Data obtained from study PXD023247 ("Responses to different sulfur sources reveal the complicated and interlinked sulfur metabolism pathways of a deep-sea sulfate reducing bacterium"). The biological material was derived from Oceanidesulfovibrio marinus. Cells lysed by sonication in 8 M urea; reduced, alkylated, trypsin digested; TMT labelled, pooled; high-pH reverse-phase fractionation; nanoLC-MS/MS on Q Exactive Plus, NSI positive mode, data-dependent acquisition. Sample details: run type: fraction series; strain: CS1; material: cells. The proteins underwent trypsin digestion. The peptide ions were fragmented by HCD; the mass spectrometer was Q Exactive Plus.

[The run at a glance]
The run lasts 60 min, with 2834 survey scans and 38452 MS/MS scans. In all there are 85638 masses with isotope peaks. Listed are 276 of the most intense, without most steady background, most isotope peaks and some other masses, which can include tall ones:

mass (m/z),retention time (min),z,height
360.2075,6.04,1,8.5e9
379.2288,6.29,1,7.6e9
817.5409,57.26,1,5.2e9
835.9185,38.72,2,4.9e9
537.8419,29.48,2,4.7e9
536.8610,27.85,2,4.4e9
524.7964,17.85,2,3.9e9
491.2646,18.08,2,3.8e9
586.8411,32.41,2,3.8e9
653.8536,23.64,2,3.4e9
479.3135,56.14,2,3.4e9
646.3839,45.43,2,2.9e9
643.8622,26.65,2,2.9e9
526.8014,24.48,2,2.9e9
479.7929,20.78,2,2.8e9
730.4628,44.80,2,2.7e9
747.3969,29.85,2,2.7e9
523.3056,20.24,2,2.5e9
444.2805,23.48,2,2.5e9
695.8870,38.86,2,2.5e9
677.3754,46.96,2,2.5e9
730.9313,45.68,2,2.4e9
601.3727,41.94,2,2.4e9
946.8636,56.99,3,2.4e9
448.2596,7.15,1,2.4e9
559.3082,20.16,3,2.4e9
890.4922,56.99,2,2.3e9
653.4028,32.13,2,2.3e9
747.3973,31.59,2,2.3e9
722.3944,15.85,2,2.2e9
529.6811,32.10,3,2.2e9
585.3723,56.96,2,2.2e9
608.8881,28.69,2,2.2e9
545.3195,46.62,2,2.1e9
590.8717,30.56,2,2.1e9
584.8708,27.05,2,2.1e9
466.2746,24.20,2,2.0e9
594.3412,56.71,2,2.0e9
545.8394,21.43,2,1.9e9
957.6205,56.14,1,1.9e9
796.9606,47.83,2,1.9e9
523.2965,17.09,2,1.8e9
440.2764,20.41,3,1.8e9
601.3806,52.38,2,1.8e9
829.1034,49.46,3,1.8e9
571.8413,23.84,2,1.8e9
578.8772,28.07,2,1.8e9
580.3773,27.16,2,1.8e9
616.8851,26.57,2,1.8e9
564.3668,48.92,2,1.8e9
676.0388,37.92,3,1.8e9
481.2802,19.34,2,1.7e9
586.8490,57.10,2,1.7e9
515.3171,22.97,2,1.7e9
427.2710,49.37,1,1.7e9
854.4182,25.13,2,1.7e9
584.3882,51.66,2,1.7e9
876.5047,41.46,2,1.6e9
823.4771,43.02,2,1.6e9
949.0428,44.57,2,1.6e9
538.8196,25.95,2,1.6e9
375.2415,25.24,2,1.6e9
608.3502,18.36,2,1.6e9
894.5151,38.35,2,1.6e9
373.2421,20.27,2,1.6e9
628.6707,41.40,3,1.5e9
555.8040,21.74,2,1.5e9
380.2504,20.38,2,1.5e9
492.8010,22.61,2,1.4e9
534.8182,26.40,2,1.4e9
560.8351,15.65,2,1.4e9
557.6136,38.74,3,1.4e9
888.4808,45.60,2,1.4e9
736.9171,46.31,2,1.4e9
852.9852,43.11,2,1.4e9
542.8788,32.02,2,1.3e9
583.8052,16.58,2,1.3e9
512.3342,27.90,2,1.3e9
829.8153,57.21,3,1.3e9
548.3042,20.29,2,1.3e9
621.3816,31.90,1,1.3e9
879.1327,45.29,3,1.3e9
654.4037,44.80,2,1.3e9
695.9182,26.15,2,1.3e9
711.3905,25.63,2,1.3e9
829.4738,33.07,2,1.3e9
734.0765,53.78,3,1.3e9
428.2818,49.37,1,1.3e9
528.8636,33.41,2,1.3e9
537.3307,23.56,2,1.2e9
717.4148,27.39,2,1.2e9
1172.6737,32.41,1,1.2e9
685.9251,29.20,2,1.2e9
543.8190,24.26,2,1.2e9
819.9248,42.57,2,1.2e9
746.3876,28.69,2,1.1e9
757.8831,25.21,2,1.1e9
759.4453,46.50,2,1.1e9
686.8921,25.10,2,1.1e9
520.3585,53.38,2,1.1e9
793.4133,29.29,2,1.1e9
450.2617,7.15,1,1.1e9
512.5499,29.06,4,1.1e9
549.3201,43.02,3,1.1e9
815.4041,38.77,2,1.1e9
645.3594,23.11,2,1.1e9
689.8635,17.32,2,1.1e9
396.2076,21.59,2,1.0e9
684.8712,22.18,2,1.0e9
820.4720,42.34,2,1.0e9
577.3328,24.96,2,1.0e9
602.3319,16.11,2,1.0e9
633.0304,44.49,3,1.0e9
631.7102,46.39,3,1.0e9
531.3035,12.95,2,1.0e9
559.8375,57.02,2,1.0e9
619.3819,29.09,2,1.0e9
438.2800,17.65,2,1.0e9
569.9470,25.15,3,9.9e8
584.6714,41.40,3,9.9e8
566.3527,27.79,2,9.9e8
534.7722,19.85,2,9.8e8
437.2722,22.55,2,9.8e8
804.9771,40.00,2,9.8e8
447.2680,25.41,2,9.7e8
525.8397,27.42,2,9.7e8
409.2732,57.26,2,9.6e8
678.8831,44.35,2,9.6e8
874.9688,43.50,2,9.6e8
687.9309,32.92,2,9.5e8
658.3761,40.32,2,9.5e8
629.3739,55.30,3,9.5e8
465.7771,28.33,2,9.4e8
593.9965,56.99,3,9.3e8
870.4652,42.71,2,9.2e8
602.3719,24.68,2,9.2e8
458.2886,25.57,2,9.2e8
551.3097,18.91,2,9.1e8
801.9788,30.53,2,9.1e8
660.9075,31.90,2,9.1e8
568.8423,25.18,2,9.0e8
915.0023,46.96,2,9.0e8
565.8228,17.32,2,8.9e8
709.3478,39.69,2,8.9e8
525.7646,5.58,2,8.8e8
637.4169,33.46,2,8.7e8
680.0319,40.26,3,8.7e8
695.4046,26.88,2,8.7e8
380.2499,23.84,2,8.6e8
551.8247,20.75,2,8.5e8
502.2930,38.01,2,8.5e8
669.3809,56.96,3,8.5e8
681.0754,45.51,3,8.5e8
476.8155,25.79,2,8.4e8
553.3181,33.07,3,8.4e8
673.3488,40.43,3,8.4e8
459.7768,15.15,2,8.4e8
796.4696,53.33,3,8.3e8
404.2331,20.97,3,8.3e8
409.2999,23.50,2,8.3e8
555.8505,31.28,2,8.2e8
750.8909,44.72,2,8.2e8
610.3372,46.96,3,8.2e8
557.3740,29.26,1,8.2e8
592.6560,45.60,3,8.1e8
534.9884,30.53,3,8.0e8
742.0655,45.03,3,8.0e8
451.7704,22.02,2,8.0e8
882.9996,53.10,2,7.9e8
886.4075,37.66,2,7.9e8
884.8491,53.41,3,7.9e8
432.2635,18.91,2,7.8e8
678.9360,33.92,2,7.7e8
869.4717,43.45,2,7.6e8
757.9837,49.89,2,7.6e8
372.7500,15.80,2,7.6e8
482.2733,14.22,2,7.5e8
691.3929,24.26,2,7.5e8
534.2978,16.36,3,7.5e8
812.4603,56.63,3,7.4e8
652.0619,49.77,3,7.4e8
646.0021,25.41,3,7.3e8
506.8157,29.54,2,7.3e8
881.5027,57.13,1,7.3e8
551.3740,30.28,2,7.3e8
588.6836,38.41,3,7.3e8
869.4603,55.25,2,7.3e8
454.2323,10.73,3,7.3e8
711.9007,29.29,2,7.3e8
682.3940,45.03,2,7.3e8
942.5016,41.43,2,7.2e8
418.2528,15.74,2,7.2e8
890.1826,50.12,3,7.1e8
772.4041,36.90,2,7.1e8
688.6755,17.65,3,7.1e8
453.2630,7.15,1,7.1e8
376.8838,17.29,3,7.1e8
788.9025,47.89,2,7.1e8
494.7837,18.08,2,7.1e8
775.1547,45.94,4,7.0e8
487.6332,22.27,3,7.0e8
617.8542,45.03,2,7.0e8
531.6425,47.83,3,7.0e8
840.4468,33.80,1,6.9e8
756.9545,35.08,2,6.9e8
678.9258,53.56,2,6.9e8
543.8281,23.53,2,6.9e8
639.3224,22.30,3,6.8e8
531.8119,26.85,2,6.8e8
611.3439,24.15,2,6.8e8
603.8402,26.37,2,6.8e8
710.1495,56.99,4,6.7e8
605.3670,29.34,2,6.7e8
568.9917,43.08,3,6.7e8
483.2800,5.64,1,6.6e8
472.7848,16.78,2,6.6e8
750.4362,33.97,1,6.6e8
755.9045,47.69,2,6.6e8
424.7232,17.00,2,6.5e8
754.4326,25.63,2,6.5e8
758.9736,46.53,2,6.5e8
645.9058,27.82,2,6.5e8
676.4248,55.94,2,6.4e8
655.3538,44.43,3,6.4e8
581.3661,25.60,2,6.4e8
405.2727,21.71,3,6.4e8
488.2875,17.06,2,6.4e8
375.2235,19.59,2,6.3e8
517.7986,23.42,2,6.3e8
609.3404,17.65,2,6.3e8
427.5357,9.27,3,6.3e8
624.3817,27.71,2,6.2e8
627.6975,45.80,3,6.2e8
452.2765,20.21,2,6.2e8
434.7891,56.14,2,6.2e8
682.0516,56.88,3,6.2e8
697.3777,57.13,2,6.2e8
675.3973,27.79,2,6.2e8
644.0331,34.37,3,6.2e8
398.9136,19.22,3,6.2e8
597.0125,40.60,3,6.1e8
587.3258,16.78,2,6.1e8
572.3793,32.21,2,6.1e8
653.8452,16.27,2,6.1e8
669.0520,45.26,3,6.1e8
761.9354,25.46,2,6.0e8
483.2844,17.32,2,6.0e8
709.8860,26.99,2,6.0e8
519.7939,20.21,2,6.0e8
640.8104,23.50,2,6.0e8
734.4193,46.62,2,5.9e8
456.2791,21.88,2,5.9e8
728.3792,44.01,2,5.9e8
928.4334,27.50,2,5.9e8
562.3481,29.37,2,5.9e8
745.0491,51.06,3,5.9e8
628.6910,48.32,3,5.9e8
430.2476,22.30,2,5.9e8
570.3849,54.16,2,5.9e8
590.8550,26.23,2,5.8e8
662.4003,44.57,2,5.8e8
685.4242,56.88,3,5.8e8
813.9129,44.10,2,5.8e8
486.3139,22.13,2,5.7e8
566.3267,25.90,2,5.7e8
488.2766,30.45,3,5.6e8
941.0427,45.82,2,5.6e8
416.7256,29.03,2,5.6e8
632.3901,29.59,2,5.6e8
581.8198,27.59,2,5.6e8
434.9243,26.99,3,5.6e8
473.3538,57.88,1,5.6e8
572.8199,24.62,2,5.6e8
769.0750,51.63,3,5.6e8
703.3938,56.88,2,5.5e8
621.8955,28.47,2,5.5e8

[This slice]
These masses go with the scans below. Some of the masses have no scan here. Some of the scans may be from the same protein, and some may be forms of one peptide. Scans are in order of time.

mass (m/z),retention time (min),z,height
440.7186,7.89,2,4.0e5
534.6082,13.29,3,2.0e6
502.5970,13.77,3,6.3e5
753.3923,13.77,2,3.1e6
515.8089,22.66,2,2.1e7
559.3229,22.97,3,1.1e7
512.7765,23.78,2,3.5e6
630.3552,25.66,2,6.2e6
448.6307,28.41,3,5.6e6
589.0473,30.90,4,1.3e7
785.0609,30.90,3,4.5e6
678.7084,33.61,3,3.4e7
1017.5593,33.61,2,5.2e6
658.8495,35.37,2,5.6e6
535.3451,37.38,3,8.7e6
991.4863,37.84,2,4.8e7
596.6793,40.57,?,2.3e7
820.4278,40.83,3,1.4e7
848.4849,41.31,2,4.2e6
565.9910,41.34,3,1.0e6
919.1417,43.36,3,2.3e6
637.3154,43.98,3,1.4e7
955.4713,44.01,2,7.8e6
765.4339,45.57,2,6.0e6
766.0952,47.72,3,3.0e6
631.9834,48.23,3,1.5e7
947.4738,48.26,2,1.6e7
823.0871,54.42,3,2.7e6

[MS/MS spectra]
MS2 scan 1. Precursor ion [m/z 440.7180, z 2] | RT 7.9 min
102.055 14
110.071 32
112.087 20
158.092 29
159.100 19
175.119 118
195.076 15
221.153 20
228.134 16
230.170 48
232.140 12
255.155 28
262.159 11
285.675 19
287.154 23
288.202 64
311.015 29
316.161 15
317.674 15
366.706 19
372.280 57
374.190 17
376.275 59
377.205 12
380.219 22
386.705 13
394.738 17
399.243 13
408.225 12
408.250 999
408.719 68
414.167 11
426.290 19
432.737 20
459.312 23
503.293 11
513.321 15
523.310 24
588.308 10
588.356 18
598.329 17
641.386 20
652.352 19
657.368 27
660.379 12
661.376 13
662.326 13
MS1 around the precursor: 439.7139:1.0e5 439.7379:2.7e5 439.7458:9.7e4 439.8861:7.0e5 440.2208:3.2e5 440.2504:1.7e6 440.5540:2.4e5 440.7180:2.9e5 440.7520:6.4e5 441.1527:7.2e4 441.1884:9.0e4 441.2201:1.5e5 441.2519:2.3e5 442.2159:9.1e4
Candidates, best first: no confident match

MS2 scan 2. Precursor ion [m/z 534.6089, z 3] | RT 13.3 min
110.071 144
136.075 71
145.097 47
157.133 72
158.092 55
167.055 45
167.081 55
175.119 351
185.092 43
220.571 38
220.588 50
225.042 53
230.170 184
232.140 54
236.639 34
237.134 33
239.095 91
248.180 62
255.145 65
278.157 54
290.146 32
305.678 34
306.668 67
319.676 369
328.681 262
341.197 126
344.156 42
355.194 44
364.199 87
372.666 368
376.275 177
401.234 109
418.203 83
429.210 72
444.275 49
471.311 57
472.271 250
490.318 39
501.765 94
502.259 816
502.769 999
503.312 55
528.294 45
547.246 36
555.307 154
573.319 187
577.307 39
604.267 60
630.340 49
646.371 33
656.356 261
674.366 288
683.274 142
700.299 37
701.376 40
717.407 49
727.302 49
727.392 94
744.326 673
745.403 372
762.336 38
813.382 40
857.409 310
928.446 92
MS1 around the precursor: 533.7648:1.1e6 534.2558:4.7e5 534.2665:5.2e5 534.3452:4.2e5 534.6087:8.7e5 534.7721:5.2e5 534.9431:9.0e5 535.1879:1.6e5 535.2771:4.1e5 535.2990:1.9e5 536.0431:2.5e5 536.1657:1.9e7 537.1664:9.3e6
Candidates, best first:
1) (+229.16)-NGATTAIGT(-18.01)GEQDR - fairly confident
Protein: IMP cyclohydrolase (DQK91_04830, A0A6P1ZNU9)
Explained peaks: y1 = 175.119 | y2 = 290.146 | y3 = 418.203 | y4 = 547.246 | y5 = 604.267 | y6²⁺ = 344.156 | y7 = 744.326 | y7²⁺ = 372.666 | y8 = 857.409 | y8²⁺ = 429.210 | y9 = 928.446 | b2 = 401.234 | b3 = 472.271 | b4 = 573.319 | b5 = 674.366 | b6 = 745.403 | y1-NH3 = 158.092 | y7-NH3 = 727.302 | b4-H2O = 555.307 | b5-H2O = 656.356 | b6-H2O = 727.392 | a3 = 444.275 | a5 = 646.371 | a6 = 717.407 | whole tag = 230.170

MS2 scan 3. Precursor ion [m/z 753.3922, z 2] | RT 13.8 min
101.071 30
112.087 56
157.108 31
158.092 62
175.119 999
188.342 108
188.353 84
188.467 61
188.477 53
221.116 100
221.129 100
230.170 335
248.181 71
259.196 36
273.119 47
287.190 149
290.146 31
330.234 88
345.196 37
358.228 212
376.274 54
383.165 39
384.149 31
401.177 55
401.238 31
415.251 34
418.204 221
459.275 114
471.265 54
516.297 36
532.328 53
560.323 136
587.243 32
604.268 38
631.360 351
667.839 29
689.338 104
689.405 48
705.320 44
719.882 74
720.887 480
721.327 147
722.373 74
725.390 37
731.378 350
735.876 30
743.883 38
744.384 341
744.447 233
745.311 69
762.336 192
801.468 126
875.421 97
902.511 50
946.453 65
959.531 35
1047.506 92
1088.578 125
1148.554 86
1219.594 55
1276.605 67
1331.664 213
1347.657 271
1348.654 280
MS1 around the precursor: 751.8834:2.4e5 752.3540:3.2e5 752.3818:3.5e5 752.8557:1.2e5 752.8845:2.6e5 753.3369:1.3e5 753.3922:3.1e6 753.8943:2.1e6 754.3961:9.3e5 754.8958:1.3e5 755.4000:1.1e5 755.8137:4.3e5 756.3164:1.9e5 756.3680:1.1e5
Against scan 2, the neutral mass is about 96.04 Da lighter. Recurring here: that scan's y1, y2, y3 and y5.
Candidates, best first:
1) (+229.16)-GATTAIGTGEQDR - confident
Protein: IMP cyclohydrolase (DQK91_04830, A0A6P1ZNU9)
Explained peaks: y1 = 175.119 | y2 = 290.146 | y3 = 418.204 | y5 = 604.268 | y6 = 705.320 | y7 = 762.336 | y8 = 875.421 | y9 = 946.453 | y10 = 1047.506 | y11 = 1148.554 | y12 = 1219.594 | b1 = 287.190 | b2 = 358.228 | b3 = 459.275 | b4 = 560.323 | b5 = 631.360 | b6 = 744.447 | b7 = 801.468 | b8 = 902.511 | b9 = 959.531 | b10 = 1088.578 | b12 = 1331.664 | y1-H2O = 157.108 | y1-NH3 = 158.092 | y2-NH3 = 273.119 | y3-NH3 = 401.177 | y5-NH3 = 587.243 | y7-NH3 = 745.311 | a1 = 259.196 | a2 = 330.234 | a4 = 532.328 | precursor-H2O²⁺ = 744.384 | imm Q = 101.071 | imm R-NH3 = 112.087 | whole tag = 230.170

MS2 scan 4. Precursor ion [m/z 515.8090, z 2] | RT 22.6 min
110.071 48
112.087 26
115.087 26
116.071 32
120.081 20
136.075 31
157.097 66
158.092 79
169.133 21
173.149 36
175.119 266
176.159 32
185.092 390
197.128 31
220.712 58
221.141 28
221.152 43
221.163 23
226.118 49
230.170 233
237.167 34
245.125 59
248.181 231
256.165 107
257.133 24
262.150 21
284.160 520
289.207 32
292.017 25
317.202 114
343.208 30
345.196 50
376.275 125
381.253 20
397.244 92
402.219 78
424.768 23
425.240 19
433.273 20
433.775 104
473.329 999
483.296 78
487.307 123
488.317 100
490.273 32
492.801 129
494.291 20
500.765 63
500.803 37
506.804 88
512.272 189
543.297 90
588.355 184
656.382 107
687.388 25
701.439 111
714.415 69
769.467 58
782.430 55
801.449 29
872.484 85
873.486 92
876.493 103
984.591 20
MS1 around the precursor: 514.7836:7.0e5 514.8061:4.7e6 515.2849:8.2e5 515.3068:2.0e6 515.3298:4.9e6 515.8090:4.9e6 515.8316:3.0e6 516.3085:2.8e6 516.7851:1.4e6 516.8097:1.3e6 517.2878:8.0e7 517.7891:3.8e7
Candidates, best first:
1) (+229.16)-SPELLSR - fairly confident
Protein: HAMP domain-containing protein (E8L03_08510, A0ABX6NED8)
Explained peaks: y1 = 175.119 | y2 = 262.150 | y4 = 488.317 | y6 = 714.415 | b1 = 317.202 | b3 = 543.297 | b4 = 656.382 | b5 = 769.467 | y1-NH3 = 158.092 | y2-NH3 = 245.125 | a1 = 289.207 | precursor-H2O²⁺ = 506.804 | imm R-NH3 = 112.087 | whole tag = 230.170

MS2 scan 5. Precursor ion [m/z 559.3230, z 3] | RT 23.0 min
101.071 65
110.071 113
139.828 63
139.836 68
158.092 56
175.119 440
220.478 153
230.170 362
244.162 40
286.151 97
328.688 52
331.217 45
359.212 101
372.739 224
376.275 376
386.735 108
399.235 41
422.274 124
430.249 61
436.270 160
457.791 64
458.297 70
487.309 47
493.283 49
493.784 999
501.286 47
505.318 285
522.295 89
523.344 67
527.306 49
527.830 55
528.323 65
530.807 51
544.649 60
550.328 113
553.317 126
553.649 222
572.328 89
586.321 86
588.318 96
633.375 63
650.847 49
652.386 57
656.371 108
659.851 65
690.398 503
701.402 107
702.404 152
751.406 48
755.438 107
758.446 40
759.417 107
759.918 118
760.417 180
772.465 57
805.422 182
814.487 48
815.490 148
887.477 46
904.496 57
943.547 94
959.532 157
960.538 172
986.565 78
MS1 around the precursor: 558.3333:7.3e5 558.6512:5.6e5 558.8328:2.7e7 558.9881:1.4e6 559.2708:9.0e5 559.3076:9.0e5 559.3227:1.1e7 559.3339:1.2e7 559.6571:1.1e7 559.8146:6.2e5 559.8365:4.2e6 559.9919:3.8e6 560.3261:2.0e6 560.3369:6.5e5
Candidates, best first:
1) (+229.16)-RTWVVDGQEK(+229.16) - confident
Protein: IMP cyclohydrolase (DQK91_04830, A0A6P1ZNU9)
Explained peaks: y1 = 376.275 | y2 = 505.318 | y3 = 633.375 | y4 = 690.398 | y5 = 805.422 | y6 = 904.496 | b2²⁺ = 244.162 | b4 = 772.465 | b4²⁺ = 386.735 | b5²⁺ = 436.270 | b6 = 986.565 | b6²⁺ = 493.784 | b7²⁺ = 522.295 | b8²⁺ = 586.321 | b9²⁺ = 650.847 | y2-H2O = 487.309 | y7-H2O²⁺ = 493.283 | b3-NH3 = 656.371 | b3-NH3²⁺ = 328.688 | b4-NH3 = 755.438 | precursor-H2O³⁺ = 553.317 | precursor-NH3³⁺ = 553.649 | imm Q = 101.071 | whole tag = 230.170
Apparently also in the isolation window: (+229.16)-EAASILQR (2+, m/z 558.83): y1 = 175.119 | b2 = 430.249 | b3 = 501.286 | b4 = 588.318 | b5 = 701.402 | y7 = 758.446 | b6 = 814.487

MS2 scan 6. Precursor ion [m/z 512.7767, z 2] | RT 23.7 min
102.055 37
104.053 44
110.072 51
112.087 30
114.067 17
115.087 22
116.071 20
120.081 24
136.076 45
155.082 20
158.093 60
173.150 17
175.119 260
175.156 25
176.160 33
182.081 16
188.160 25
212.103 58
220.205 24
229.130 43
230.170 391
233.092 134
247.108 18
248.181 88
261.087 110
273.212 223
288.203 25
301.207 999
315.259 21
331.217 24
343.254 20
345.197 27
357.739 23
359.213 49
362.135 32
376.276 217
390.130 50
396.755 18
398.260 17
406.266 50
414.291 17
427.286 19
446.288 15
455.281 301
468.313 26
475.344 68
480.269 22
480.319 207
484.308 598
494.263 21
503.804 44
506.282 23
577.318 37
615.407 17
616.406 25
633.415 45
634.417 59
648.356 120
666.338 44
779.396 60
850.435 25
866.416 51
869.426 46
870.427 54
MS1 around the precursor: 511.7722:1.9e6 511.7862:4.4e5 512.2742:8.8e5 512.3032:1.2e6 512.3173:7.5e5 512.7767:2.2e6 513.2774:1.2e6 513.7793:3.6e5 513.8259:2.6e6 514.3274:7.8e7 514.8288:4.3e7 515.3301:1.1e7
Candidates, best first:
1) (+229.16)-EFAAMAR - confident
Protein: HAMP domain-containing protein (E8L03_08510, A0ABX6NED8)
Explained peaks: y1 = 175.119 | y6 = 666.338 | b1 = 359.213 | b2 = 506.282 | b3 = 577.318 | b4 = 648.356 | b5 = 779.396 | b6 = 850.435 | y1-NH3 = 158.093 | y2-NH3 = 229.130 | a1 = 331.217 | imm E = 102.055 | imm M = 104.053 | imm R-NH3 = 112.087 | imm F = 120.081 | whole tag = 230.170

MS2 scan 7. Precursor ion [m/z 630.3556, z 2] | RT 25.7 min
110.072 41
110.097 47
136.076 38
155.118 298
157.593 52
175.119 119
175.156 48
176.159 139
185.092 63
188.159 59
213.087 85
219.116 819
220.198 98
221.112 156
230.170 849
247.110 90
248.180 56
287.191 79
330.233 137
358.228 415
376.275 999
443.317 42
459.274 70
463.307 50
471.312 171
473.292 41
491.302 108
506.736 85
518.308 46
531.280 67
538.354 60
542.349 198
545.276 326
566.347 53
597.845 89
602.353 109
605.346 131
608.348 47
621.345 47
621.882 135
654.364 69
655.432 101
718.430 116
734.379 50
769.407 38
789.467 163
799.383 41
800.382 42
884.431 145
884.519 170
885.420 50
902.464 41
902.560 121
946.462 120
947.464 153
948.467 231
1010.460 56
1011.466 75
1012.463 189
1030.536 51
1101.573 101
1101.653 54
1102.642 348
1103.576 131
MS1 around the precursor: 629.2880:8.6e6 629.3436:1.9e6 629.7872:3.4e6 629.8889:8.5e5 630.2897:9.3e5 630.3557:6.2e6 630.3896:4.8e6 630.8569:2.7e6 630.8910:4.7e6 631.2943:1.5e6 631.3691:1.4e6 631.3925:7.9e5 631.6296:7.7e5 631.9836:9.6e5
Candidates, best first:
1) (+229.16)-GATFYDK(+229.16) - confident
Protein: Alpha/beta fold hydrolase (E8L03_13300, A0ABX6NHZ4)
Explained peaks: y1 = 376.275 | y2 = 491.302 | y3 = 654.364 | b1 = 287.191 | b2 = 358.228 | b3 = 459.274 | b5 = 769.407 | b6 = 884.431 | y2-H2O = 473.292 | a2 = 330.233 | precursor-H2O²⁺ = 621.345 | imm Y = 136.076 | whole tag = 230.170

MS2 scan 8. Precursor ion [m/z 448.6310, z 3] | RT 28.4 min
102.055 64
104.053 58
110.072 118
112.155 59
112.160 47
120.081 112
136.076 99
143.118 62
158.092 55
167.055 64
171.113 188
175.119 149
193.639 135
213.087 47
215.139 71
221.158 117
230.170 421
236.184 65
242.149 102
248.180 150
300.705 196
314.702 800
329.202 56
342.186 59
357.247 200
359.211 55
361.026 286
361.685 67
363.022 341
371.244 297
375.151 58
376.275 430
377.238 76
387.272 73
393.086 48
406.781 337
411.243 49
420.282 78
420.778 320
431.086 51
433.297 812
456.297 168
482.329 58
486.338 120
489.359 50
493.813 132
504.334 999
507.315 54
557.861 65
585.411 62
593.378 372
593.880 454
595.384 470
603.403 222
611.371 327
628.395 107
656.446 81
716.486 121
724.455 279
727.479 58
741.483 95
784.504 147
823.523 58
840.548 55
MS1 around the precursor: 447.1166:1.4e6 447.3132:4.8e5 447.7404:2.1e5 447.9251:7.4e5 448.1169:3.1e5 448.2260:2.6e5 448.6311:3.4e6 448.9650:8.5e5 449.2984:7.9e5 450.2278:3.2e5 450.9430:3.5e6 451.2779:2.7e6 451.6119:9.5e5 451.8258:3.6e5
Candidates, best first:
1) (+229.16)-RLELVAGK(+229.16) - confident
Protein: HAMP domain-containing protein (E8L03_08510, A0ABX6NED8)
Explained peaks: y1 = 376.275 | y2 = 433.297 | y3 = 504.334 | y4 = 603.403 | y5 = 716.486 | b1²⁺ = 193.639 | b3 = 628.395 | b3²⁺ = 314.702 | b4 = 741.483 | b4²⁺ = 371.244 | b5 = 840.548 | b5²⁺ = 420.778 | b6²⁺ = 456.297 | b2-NH3 = 482.329 | b3-NH3 = 611.371 | b4-NH3 = 724.455 | b5-NH3 = 823.523 | internal-VA-CO = 143.118 | internal-VA = 171.113 | imm E = 102.055 | whole tag = 230.170

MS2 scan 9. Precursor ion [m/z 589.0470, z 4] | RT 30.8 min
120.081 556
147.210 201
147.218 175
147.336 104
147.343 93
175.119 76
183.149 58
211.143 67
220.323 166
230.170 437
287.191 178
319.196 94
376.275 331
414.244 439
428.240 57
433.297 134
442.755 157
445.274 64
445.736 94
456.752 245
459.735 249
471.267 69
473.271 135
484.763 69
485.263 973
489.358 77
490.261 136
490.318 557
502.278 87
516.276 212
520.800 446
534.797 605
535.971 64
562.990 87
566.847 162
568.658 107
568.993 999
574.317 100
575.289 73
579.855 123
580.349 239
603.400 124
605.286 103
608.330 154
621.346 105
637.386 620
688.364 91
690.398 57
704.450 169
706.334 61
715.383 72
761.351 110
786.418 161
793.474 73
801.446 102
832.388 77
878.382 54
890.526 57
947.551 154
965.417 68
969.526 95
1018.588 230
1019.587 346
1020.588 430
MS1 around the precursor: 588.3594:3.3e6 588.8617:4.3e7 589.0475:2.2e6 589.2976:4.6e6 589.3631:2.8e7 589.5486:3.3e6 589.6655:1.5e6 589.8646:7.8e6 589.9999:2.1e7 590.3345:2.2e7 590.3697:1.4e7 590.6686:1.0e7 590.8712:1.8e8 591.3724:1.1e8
Candidates, best first:
1) (+229.16)-VAHEN(+0.98)HIPLFSGDTDSVER - fairly confident
Protein: ABC transporter substrate-binding protein (E8L03_19005, A0ABX6NJW2)
Explained peaks: y1 = 175.119 | y4 = 490.261 | y5 = 605.286 | y6 = 706.334 | y8 = 878.382 | y9 = 965.417 | b6²⁺ = 459.735 | b7²⁺ = 516.276 | b9²⁺ = 621.346 | imm F = 120.081 | whole tag = 230.170

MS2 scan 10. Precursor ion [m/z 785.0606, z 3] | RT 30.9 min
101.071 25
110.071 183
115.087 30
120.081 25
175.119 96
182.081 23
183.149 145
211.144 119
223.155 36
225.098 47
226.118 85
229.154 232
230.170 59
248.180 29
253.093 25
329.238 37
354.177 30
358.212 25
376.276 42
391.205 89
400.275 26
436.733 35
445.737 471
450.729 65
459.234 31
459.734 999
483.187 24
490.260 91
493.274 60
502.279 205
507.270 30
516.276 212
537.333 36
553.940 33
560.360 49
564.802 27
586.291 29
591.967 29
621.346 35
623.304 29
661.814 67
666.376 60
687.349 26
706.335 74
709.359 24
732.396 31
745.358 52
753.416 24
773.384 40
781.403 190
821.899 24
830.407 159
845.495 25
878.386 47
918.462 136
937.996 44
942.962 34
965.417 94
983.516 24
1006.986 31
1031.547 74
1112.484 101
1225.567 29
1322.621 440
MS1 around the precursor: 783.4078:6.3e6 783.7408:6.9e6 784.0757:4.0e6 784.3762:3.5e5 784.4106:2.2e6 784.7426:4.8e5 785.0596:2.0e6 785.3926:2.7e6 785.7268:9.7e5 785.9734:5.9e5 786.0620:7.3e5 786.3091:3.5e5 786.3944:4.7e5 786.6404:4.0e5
Same neutral mass as scan 9, at another charge and at about the same time. Shared peaks include that scan's b6²⁺, b7²⁺, b9²⁺, y1, y4, y6, y8 and y9.
Candidates, best first:
1) (+229.16)-VAHEN(+0.98)HIPLFSGDTDSVER - confident
Protein: ABC transporter substrate-binding protein (E8L03_19005, A0ABX6NJW2)
Explained peaks: y1 = 175.119 | y4 = 490.260 | y6 = 706.335 | y8 = 878.386 | y9 = 965.417 | y10 = 1112.484 | y11 = 1225.567 | y12 = 1322.621 | y12²⁺ = 661.814 | b1 = 329.238 | b2 = 400.275 | b3 = 537.333 | b4 = 666.376 | b5 = 781.403 | b5²⁺ = 391.205 | b6 = 918.462 | b6²⁺ = 459.734 | b7 = 1031.547 | b7²⁺ = 516.276 | b8²⁺ = 564.802 | b9²⁺ = 621.346 | b6-H2O²⁺ = 450.729 | b7-H2O²⁺ = 507.270 | internal-IP-CO = 183.149 | internal-IP = 211.144 | internal-N(+0.98)H-CO = 225.098 | internal-N(+0.98)H = 253.093 | internal-PLF = 358.212 | imm H = 110.071 | imm F = 120.081 | whole tag = 230.170

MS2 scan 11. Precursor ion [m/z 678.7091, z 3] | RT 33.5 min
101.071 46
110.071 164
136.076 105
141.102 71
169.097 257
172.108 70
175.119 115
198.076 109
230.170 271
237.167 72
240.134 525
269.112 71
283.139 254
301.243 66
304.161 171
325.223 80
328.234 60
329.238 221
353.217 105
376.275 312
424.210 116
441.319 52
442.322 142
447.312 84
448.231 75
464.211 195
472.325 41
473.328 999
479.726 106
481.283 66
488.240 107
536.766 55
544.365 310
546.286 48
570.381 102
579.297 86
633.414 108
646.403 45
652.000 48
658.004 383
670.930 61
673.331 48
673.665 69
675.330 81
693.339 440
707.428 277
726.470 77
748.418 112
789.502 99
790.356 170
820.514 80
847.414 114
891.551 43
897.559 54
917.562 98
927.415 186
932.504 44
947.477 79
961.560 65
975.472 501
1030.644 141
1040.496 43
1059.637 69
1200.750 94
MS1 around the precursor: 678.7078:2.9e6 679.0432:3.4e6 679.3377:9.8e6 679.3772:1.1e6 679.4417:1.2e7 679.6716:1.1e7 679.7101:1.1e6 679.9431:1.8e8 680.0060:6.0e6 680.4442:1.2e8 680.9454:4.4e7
Candidates, best first:
1) (+229.16)-YGENPGQPAALYAPK(+229.16) - confident
Protein: IMP cyclohydrolase (DQK91_04830, A0A6P1ZNU9)
Explained peaks: y1 = 376.275 | y2 = 473.328 | y2²⁺ = 237.167 | y3 = 544.365 | y4 = 707.428 | y5 = 820.514 | y6 = 891.551 | y8 = 1059.637 | b3 = 579.297 | b4 = 693.339 | b6 = 847.414 | b7 = 975.472 | b4-H2O = 675.330 | a7 = 947.477 | internal-PAA = 240.134 | internal-PGQ = 283.139 | internal-PAAL = 353.217 | imm Q = 101.071 | imm Y = 136.076 | whole tag = 230.170
Apparently also in the isolation window: (+229.16)-FLSGNM(+15.99)TLHDELEER (3+, m/z 679.34): y1 = 175.119 | y2 = 304.161 | y4 = 546.286 | b5 = 748.418 | y6 = 790.356 | y7 = 927.415 | y8 = 1040.496

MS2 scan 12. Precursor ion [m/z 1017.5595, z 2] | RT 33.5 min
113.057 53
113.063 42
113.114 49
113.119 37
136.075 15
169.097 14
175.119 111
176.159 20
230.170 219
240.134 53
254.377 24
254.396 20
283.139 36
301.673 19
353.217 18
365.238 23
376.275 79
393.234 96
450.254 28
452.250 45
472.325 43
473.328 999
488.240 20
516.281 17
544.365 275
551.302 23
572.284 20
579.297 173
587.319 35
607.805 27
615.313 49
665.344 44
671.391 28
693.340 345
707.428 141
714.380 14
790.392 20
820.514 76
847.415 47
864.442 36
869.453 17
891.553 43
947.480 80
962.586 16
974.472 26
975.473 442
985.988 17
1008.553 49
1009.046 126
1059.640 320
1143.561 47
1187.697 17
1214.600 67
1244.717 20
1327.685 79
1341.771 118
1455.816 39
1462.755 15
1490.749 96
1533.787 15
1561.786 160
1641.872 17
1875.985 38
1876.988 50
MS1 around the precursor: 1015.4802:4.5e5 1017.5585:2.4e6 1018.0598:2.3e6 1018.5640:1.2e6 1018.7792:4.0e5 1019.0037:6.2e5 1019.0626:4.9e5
The same neutral mass as scan 11, at another charge and at about the same time. Recurring here: that scan's b7, y1, y2, y3, y4, y5, y6 and y8.
Candidates, best first:
1) (+229.16)-YGENPGQPAALYAPK(+229.16) - confident
Protein: IMP cyclohydrolase (DQK91_04830, A0A6P1ZNU9)
Explained peaks: y1 = 376.275 | y2 = 473.328 | y3 = 544.365 | y4 = 707.428 | y5 = 820.514 | y6 = 891.553 | y7 = 962.586 | y8 = 1059.640 | y9 = 1187.697 | y10 = 1244.717 | y11 = 1341.771 | y11²⁺ = 671.391 | y12 = 1455.816 | y14 = 1641.872 | b1 = 393.234 | b2 = 450.254 | b3 = 579.297 | b4 = 693.340 | b5 = 790.392 | b6 = 847.415 | b7 = 975.473 | b9 = 1143.561 | b10 = 1214.600 | b11 = 1327.685 | b12 = 1490.749 | b13 = 1561.786 | a1 = 365.238 | a3 = 551.302 | a4 = 665.344 | a7 = 947.480 | a12 = 1462.755 | a13 = 1533.787 | precursor-H2O²⁺ = 1008.553 | precursor-NH3²⁺ = 1009.046 | internal-PA = 169.097 | internal-PAA = 240.134 | internal-PGQ = 283.139 | internal-PAAL = 353.217 | internal-PAALY = 516.281 | internal-PAALYA = 587.319 | imm Y = 136.075 | whole tag = 230.170

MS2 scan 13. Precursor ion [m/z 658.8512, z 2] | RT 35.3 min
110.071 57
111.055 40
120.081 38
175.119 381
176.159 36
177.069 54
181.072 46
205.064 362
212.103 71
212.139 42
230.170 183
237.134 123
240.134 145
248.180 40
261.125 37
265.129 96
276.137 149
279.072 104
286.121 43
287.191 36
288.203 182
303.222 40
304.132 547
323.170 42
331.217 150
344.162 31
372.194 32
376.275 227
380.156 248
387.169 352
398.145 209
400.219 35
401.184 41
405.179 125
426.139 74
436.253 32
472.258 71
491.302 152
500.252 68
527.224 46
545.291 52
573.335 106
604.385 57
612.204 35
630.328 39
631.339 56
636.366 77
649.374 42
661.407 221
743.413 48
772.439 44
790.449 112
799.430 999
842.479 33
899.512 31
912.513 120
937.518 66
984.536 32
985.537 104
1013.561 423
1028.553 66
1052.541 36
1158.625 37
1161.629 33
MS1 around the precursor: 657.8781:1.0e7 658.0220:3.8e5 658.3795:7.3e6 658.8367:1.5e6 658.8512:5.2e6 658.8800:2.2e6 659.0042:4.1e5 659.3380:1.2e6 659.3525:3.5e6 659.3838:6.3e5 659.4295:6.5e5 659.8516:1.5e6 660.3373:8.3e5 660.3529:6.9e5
Candidates, best first:
1) M(+15.99)GVTIPEAVLDR - confident
Protein: ABC transporter substrate-binding protein (E8L03_19005, A0ABX6NJW2)
Explained peaks: y1 = 175.119 | y5 = 573.335 | y7 = 799.430 | y7²⁺ = 400.219 | y8 = 912.513 | y9 = 1013.561 | b2 = 205.064 | b3 = 304.132 | b4 = 405.179 | b3-CH4SO = 240.134 | b3-H2O = 286.121 | b4-H2O = 387.169 | b5-H2O = 500.252 | a2 = 177.069 | a3 = 276.137

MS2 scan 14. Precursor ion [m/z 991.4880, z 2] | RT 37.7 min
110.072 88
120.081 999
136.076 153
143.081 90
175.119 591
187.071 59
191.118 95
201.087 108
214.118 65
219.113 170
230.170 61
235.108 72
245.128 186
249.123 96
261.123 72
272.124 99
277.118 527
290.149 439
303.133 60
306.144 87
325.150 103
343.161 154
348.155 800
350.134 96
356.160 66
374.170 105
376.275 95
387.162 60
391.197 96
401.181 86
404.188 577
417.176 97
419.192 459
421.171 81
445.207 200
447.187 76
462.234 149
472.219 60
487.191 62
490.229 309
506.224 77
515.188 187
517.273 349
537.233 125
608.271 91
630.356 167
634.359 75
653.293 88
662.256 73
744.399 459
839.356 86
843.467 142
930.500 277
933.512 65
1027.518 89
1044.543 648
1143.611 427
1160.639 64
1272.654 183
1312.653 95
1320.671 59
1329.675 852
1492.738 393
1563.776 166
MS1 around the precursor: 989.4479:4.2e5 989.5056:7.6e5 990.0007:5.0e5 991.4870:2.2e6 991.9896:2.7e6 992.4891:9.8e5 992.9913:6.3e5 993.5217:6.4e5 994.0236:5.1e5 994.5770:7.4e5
Candidates, best first: no reliable match

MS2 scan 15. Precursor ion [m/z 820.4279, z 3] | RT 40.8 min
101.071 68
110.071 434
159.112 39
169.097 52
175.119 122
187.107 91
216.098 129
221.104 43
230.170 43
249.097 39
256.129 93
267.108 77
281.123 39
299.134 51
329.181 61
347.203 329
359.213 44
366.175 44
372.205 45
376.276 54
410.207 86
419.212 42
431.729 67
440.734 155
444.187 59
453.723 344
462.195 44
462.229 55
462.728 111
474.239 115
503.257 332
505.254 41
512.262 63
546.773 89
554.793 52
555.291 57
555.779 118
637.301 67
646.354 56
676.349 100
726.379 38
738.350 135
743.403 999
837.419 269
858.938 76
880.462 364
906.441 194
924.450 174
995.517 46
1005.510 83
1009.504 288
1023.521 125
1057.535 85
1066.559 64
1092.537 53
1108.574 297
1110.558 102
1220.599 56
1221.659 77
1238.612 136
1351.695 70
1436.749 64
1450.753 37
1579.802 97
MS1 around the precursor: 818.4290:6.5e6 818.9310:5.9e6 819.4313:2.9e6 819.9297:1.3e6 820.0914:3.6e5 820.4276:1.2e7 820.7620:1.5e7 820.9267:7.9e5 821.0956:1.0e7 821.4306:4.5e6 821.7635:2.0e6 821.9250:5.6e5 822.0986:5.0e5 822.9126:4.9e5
Candidates, best first:
1) (+229.16)-EDYTVSVSQIVEHPALDATR - confident
Protein: ABC transporter substrate-binding protein (E8L03_19005, A0ABX6NJW2)
Explained peaks: y1 = 175.119 | y3 = 347.203 | y4 = 462.229 | y6 = 646.354 | y7 = 743.403 | y7²⁺ = 372.205 | y8 = 880.462 | y8²⁺ = 440.734 | y9 = 1009.504 | y9²⁺ = 505.254 | y10 = 1108.574 | y10²⁺ = 554.793 | y11 = 1221.659 | y13 = 1436.749 | b1 = 359.213 | b2 = 474.239 | b3 = 637.301 | b4 = 738.350 | b5 = 837.419 | b6 = 924.450 | b7 = 1023.521 | b8 = 1110.558 | b9 = 1238.612 | b10 = 1351.695 | b11 = 1450.753 | b12 = 1579.802 | b13²⁺ = 858.938 | y7-NH3 = 726.379 | y8-H2O²⁺ = 431.729 | b6-H2O = 906.441 | b7-H2O = 1005.510 | b9-H2O = 1220.599 | a7 = 995.517 | internal-VS-CO = 159.112 | internal-PA = 169.097 | internal-VS = 187.107 | internal-SQ = 216.098 | internal-EH-H2O = 249.097 | internal-EH = 267.108 | internal-SQI = 329.181 | internal-VEH = 366.175 | imm Q = 101.071 | imm H = 110.071 | whole tag = 230.170 | y10²⁺+i = 555.291

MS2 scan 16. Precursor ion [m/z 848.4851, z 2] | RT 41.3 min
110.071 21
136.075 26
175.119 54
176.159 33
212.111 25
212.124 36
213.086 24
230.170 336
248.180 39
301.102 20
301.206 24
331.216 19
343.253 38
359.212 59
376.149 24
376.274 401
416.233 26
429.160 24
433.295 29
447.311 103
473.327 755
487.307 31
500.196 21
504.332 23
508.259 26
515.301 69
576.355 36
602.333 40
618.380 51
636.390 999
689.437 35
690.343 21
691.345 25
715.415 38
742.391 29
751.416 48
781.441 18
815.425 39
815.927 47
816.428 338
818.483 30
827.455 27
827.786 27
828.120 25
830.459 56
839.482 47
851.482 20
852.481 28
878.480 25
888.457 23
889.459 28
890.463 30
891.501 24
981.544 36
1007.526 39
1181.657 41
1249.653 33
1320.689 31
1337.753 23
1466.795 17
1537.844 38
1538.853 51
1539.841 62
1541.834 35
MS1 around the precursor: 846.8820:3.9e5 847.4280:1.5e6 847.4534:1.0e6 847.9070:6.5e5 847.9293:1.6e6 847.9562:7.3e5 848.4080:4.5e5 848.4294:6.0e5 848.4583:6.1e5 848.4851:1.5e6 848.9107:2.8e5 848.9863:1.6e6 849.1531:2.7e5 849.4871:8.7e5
Candidates, best first:
1) (+229.16)-EGVSLYELEAK(+229.16) - confident
Protein: IMP cyclohydrolase (DQK91_04830, A0A6P1ZNU9)
Explained peaks: y1 = 376.274 | y2 = 447.311 | y3 = 576.355 | y4 = 689.437 | y5 = 818.483 | y6 = 981.544 | y8 = 1181.657 | y10 = 1337.753 | b1 = 359.212 | b2 = 416.233 | b3 = 515.301 | b4 = 602.333 | b5 = 715.415 | b6 = 878.480 | b7 = 1007.526 | b9 = 1249.653 | b10 = 1320.689 | a1 = 331.216 | a3 = 487.307 | precursor-H2O²⁺ = 839.482 | imm Y = 136.075 | whole tag = 230.170

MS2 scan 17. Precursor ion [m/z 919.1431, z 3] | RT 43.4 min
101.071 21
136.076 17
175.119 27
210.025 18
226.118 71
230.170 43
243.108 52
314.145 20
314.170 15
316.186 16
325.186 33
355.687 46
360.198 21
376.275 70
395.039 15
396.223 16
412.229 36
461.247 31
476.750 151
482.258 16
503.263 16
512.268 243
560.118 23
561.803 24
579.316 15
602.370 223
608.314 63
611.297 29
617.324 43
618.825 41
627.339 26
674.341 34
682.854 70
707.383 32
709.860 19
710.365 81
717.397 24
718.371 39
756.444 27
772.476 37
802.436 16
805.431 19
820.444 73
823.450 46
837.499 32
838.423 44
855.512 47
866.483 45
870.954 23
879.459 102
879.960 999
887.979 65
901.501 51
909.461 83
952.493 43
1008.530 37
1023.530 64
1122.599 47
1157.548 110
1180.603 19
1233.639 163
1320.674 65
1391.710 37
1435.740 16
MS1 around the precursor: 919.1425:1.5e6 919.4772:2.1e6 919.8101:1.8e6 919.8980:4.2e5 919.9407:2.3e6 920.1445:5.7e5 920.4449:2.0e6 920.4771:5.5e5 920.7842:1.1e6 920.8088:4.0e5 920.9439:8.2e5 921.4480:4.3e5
Candidates, best first:
1) (+229.16)-DHEVIEAVNQASPQVAMVFTGQR - confident
Protein: IMP cyclohydrolase (DQK91_04830, A0A6P1ZNU9)
Explained peaks: y1 = 175.119 | y3 = 360.198 | y4 = 461.247 | y5 = 608.314 | y6 = 707.383 | y7 = 838.423 | y8 = 909.461 | y9 = 1008.530 | y11 = 1233.639 | y11²⁺ = 617.324 | y12 = 1320.674 | y13 = 1391.710 | b2 = 482.258 | b3 = 611.297 | b4 = 710.365 | b4²⁺ = 355.687 | b5 = 823.450 | b5²⁺ = 412.229 | b6 = 952.493 | b6²⁺ = 476.750 | b7 = 1023.530 | b7²⁺ = 512.268 | b8 = 1122.599 | b8²⁺ = 561.803 | b9²⁺ = 618.825 | b10²⁺ = 682.854 | b11 = 1435.740 | b11²⁺ = 718.371 | b7-H2O²⁺ = 503.263 | b10-NH3²⁺ = 674.341 | b11-NH3²⁺ = 709.860 | internal-PQ = 226.118 | internal-NQ = 243.108 | internal-NQA = 314.145 | internal-IEA = 314.170 | internal-PQV = 325.186 | internal-PQVA = 396.223 | imm Q = 101.071 | whole tag = 230.170

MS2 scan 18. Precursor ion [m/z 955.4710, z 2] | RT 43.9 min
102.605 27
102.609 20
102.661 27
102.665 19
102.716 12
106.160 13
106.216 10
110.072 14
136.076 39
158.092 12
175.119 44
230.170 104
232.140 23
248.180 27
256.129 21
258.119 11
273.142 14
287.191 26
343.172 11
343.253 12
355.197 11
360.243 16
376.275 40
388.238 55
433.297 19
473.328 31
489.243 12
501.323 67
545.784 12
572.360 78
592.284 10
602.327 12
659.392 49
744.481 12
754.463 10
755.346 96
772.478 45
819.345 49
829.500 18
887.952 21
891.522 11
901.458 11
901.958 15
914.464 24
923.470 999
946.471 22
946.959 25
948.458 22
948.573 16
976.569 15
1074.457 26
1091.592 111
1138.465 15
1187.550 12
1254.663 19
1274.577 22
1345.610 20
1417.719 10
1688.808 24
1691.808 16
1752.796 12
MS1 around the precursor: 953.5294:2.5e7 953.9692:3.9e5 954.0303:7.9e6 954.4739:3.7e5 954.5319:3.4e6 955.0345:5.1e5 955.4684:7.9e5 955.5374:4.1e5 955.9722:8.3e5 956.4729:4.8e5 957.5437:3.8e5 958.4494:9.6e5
Candidates, best first:
1) (+229.16)-GTLASLGFDYYNM(+15.99)GR - confident
Protein: ABC transporter substrate-binding protein (E8L03_19005, A0ABX6NJW2)
Explained peaks: y1 = 175.119 | y2 = 232.140 | y6 = 819.345 | y9 = 1138.465 | b1 = 287.191 | b2 = 388.238 | b3 = 501.323 | b4 = 572.360 | b5 = 659.392 | b6 = 772.478 | b7 = 829.500 | b8 = 976.569 | b9 = 1091.592 | b10 = 1254.663 | b11 = 1417.719 | y1-NH3 = 158.092 | y5-CH4SO = 592.284 | y6-CH4SO = 755.346 | y9-CH4SO = 1074.457 | y10-CH4SO = 1187.550 | y11-CH4SO = 1274.577 | y12-CH4SO = 1345.610 | b6-H2O = 754.463 | a2 = 360.243 | a3 = 473.328 | a6 = 744.481 | a8 = 948.573 | precursor-CH4SO²⁺ = 923.470 | precursor-H2O²⁺ = 946.471 | precursor-NH3²⁺ = 946.959 | imm Y = 136.076 | whole tag = 230.170

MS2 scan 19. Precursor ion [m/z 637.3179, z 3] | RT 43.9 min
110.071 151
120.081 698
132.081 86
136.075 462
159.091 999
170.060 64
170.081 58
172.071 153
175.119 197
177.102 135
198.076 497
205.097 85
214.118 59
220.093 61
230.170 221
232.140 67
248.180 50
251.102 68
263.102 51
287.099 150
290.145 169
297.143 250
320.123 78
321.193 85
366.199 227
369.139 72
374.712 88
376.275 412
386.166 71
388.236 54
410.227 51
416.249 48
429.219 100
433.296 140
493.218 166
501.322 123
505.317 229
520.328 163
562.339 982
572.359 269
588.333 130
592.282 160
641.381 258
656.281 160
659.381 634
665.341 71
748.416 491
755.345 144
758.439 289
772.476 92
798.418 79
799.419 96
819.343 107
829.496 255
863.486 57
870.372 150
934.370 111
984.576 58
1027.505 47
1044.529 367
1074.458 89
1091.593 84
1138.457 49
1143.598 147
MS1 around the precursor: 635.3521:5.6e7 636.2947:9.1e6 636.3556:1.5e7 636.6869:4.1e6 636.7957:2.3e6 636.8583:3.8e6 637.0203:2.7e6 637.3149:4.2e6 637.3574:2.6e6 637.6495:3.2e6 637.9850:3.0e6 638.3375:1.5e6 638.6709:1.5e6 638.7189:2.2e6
The same neutral mass as scan 18, at another charge and at about the same time. Recurring here: scan 18's b4, b6, b7, b9, y1, y2, y6 and y9.
Candidates, best first:
1) (+229.16)-GTLASLGFDYYNM(+15.99)GR - confident
Protein: ABC transporter substrate-binding protein (E8L03_19005, A0ABX6NJW2)
Explained peaks: y1 = 175.119 | y2 = 232.140 | y4 = 493.218 | y5 = 656.281 | y6 = 819.343 | y7 = 934.370 | y9 = 1138.457 | b2 = 388.236 | b3 = 501.322 | b4 = 572.359 | b6 = 772.476 | b7 = 829.496 | b9 = 1091.593 | y4-CH4SO = 429.219 | y5-CH4SO = 592.282 | y6-CH4SO = 755.345 | y7-CH4SO = 870.372 | y9-CH4SO = 1074.458 | b5-H2O = 641.381 | internal-GFD = 320.123 | imm F = 120.081 | imm Y = 136.075 | whole tag = 230.170

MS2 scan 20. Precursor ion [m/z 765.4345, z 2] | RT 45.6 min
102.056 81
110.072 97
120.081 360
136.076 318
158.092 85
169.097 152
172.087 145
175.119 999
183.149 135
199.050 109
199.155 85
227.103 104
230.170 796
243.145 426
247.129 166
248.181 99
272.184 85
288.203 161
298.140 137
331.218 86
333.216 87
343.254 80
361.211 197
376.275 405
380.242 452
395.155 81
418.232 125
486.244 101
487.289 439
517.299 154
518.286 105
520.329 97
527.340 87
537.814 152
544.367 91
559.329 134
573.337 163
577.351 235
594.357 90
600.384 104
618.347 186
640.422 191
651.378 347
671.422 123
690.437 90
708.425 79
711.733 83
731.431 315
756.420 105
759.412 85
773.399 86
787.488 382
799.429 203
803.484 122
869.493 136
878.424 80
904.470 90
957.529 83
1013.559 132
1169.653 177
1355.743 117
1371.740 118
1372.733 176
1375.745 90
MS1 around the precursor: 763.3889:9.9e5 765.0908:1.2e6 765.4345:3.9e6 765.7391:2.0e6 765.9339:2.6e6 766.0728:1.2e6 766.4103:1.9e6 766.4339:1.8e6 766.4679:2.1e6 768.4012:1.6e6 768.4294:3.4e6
Against scan 13, the neutral mass is about 213.17 Da heavier. Recurring here: scan 13's y1, y5, y7 and y9. Shifted by that mass: scan 13's b2 to 418.232, b3 to 517.299, b4 to 618.347.
Candidates, best first:
1) (+229.16)-MGVTIPEAVLDR - confident
Protein: ABC transporter substrate-binding protein (E8L03_19005, A0ABX6NJW2)
Explained peaks: y1 = 175.119 | y5 = 573.337 | y7 = 799.429 | y9 = 1013.559 | y11 = 1169.653 | b1 = 361.211 | b2 = 418.232 | b3 = 517.299 | b4 = 618.347 | b5 = 731.431 | b7 = 957.529 | b11 = 1355.743 | y1-NH3 = 158.092 | a1 = 333.216 | precursor-H2O²⁺ = 756.420 | internal-PEA = 298.140 | imm E = 102.056 | whole tag = 230.170
Apparently also in the isolation window: (+229.16)-TPVLYANDEQFPLGGSK(+229.16) (3+, m/z 765.42): y1 = 376.275 | y3 = 520.329 | b3 = 527.340 | y4 = 577.351 | b4 = 640.422 | y5 = 690.437 | y6 = 787.488 | b5 = 803.484

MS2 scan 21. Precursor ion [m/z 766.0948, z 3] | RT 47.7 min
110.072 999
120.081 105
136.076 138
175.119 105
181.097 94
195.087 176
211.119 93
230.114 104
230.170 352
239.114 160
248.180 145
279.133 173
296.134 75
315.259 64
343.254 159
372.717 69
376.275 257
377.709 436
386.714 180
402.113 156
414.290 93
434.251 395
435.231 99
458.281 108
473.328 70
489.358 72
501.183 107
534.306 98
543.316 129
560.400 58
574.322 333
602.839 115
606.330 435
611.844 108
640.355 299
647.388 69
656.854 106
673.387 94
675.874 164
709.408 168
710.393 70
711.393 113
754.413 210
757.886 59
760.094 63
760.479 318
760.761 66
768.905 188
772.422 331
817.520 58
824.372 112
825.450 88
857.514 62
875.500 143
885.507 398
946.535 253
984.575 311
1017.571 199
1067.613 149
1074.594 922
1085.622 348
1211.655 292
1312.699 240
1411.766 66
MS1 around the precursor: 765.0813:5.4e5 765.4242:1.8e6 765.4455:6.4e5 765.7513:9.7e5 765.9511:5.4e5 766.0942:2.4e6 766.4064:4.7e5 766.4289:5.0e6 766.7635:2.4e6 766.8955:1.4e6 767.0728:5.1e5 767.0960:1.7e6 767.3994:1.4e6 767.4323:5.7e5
Candidates, best first:
1) (+229.16)-IAC(+57.02)PTLVTHGAADLLVRPY - confident
Protein: Alpha/beta fold hydrolase (E8L03_13300, A0ABX6NHZ4)
Explained peaks: y2 = 279.133 | y3 = 435.231 | y4 = 534.306 | y5 = 647.388 | y7 = 875.500 | y8 = 946.535 | y9 = 1017.571 | y10 = 1074.594 | y11 = 1211.655 | y11²⁺ = 606.330 | y12 = 1312.699 | y12²⁺ = 656.854 | y13 = 1411.766 | b1 = 343.254 | b2 = 414.290 | b3 = 574.322 | b5 = 772.422 | b6 = 885.507 | b7 = 984.575 | b8 = 1085.622 | b9²⁺ = 611.844 | b10²⁺ = 640.355 | b11²⁺ = 675.874 | b12²⁺ = 711.393 | b13²⁺ = 768.905 | b14²⁺ = 825.450 | b5-H2O = 754.413 | b8-H2O = 1067.613 | b9-H2O²⁺ = 602.839 | a1 = 315.259 | a6 = 857.514 | precursor-H2O³⁺ = 760.094 | internal-HG = 195.087 | internal-TH-CO = 211.119 | internal-TH = 239.114 | internal-THG = 296.134 | imm H = 110.072 | imm Y = 136.076 | whole tag = 230.170

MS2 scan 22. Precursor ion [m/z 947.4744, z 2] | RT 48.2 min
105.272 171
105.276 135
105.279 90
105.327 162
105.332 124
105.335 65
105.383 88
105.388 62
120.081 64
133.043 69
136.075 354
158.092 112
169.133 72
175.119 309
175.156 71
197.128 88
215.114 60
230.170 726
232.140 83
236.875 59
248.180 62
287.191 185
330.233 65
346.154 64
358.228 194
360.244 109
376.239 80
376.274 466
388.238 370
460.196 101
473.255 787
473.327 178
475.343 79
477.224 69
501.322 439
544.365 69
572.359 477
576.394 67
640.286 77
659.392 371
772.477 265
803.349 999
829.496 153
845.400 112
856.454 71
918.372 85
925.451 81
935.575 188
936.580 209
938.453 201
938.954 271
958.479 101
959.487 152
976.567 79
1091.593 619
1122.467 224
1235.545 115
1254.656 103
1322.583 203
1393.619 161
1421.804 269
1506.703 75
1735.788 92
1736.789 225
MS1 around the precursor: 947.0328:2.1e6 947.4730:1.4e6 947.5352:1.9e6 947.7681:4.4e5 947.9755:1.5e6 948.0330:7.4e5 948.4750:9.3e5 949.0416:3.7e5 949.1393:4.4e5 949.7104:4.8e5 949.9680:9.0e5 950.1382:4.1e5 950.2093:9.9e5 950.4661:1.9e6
Compared with scan 18, this peptide measures about 15.99 Da lighter. The peaks in common include that scan's b5, b6, b7, b8, b9, b10, y1 and y2. Shifted by that mass: scan 18's y6 to 803.349, y9 to 1122.467.
Candidates, best first:
1) (+229.16)-GTLASLGFDYYNMGR - confident
Protein: ABC transporter substrate-binding protein (E8L03_19005, A0ABX6NJW2)
Explained peaks: y1 = 175.119 | y2 = 232.140 | y4 = 477.224 | y5 = 640.286 | y6 = 803.349 | y7 = 918.372 | y9 = 1122.467 | y10 = 1235.545 | y11 = 1322.583 | y12 = 1393.619 | y13 = 1506.703 | b1 = 287.191 | b2 = 388.238 | b3 = 501.322 | b4 = 572.359 | b5 = 659.392 | b6 = 772.477 | b7 = 829.496 | b8 = 976.567 | b9 = 1091.593 | b10 = 1254.656 | y1-NH3 = 158.092 | y2-NH3 = 215.114 | y3-NH3 = 346.154 | y4-NH3 = 460.196 | a2 = 360.244 | a3 = 473.327 | a4 = 544.365 | precursor-NH3²⁺ = 938.954 | imm F = 120.081 | imm Y = 136.075 | whole tag = 230.170

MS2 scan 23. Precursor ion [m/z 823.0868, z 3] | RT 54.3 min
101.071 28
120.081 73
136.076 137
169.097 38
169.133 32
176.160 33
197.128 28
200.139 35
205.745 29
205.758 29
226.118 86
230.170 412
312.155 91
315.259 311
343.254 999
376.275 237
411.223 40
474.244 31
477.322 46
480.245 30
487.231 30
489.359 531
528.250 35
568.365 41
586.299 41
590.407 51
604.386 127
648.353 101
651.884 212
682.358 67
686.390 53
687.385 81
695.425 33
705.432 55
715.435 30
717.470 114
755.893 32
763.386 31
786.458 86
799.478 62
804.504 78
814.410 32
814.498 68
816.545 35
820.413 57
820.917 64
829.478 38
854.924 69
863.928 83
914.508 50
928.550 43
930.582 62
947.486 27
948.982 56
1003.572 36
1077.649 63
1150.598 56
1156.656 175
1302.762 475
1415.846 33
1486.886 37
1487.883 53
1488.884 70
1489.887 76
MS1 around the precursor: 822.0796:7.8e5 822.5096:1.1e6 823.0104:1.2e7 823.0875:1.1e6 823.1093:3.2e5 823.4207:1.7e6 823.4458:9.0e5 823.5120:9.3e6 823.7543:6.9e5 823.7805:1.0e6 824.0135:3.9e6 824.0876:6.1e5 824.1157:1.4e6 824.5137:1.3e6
Candidates, best first: not identified
Some peaks fit a peptide that may have been co-isolated: (+229.16)-LPQFNVIDLK(+229.16) (2+, m/z 823.01): y1 = 376.275 | y2 = 489.359 | b3 = 568.365 | y3 = 604.386 | b4 = 715.435 | y4 = 717.470 | b5 = 829.478 | b6 = 928.550 | y6 = 930.582 | y7 = 1077.649 | b8 = 1156.656 | y9 = 1302.762

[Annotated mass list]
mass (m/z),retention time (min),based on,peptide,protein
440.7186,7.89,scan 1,unlabelled,-
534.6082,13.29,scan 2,(+229.16)-NGATTAIGT(-18.01)GEQDR,IMP cyclohydrolase (A0A6P1ZNU9)
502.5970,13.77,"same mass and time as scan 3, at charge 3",(+229.16)-GATTAIGTGEQDR,IMP cyclohydrolase (A0A6P1ZNU9)
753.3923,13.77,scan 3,(+229.16)-GATTAIGTGEQDR,IMP cyclohydrolase (A0A6P1ZNU9)
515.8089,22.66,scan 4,(+229.16)-SPELLSR,HAMP domain-containing protein (A0ABX6NED8)
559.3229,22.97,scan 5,(+229.16)-RTWVVDGQEK(+229.16),IMP cyclohydrolase (A0A6P1ZNU9)
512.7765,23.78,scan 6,(+229.16)-EFAAMAR,HAMP domain-containing protein (A0ABX6NED8)
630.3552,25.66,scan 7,(+229.16)-GATFYDK(+229.16),Alpha/beta fold hydrolase (A0ABX6NHZ4)
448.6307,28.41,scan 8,(+229.16)-RLELVAGK(+229.16),HAMP domain-containing protein (A0ABX6NED8)
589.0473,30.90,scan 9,(+229.16)-VAHEN(+0.98)HIPLFSGDTDSVER,ABC transporter substrate-binding protein (A0ABX6NJW2)
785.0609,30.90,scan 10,(+229.16)-VAHEN(+0.98)HIPLFSGDTDSVER,ABC transporter substrate-binding protein (A0ABX6NJW2)
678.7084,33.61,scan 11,(+229.16)-YGENPGQPAALYAPK(+229.16),IMP cyclohydrolase (A0A6P1ZNU9)
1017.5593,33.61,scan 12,(+229.16)-YGENPGQPAALYAPK(+229.16),IMP cyclohydrolase (A0A6P1ZNU9)
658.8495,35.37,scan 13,M(+15.99)GVTIPEAVLDR,ABC transporter substrate-binding protein (A0ABX6NJW2)
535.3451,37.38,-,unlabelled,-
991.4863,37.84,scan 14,unlabelled,-
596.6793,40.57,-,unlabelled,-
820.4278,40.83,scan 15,(+229.16)-EDYTVSVSQIVEHPALDATR,ABC transporter substrate-binding protein (A0ABX6NJW2)
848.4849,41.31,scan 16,(+229.16)-EGVSLYELEAK(+229.16),IMP cyclohydrolase (A0A6P1ZNU9)
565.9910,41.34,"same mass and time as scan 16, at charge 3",(+229.16)-EGVSLYELEAK(+229.16),IMP cyclohydrolase (A0A6P1ZNU9)
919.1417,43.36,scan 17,(+229.16)-DHEVIEAVNQASPQVAMVFTGQR,IMP cyclohydrolase (A0A6P1ZNU9)
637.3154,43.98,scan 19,(+229.16)-GTLASLGFDYYNM(+15.99)GR,ABC transporter substrate-binding protein (A0ABX6NJW2)
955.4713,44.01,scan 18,(+229.16)-GTLASLGFDYYNM(+15.99)GR,ABC transporter substrate-binding protein (A0ABX6NJW2)
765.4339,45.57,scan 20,(+229.16)-MGVTIPEAVLDR,ABC transporter substrate-binding protein (A0ABX6NJW2)
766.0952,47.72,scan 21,(+229.16)-IAC(+57.02)PTLVTHGAADLLVRPY,Alpha/beta fold hydrolase (A0ABX6NHZ4)
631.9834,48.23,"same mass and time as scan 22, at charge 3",(+229.16)-GTLASLGFDYYNMGR,ABC transporter substrate-binding protein (A0ABX6NJW2)
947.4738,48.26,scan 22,(+229.16)-GTLASLGFDYYNMGR,ABC transporter substrate-binding protein (A0ABX6NJW2)
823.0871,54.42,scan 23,unlabelled,-

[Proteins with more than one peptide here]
- Scans 2, 3, 5, 11, 12, 16 and 17: 6 peptides of IMP cyclohydrolase (DQK91_04830, A0A6P1ZNU9). These scans cover residues 34-43, 47-61, 291-304, 328-338 and 400-422 of its 426 residues.
- Scans 4, 6 and 8: 3 peptides of HAMP domain-containing protein (E8L03_08510, A0ABX6NED8). These scans cover residues 92-98, 629-636 and 641-647 of its 1150 residues.
- Scans 7 and 21: 2 peptides of Alpha/beta fold hydrolase (E8L03_13300, A0ABX6NHZ4). These scans cover residues 155-161 and 202-220 of its 264 residues.
- Scans 9, 10, 13, 15, 18, 19, 20 and 22: 4 peptides of ABC transporter substrate-binding protein (E8L03_19005, A0ABX6NJW2). These scans cover residues 23-42, 227-260 and 299-310 of its 316 residues.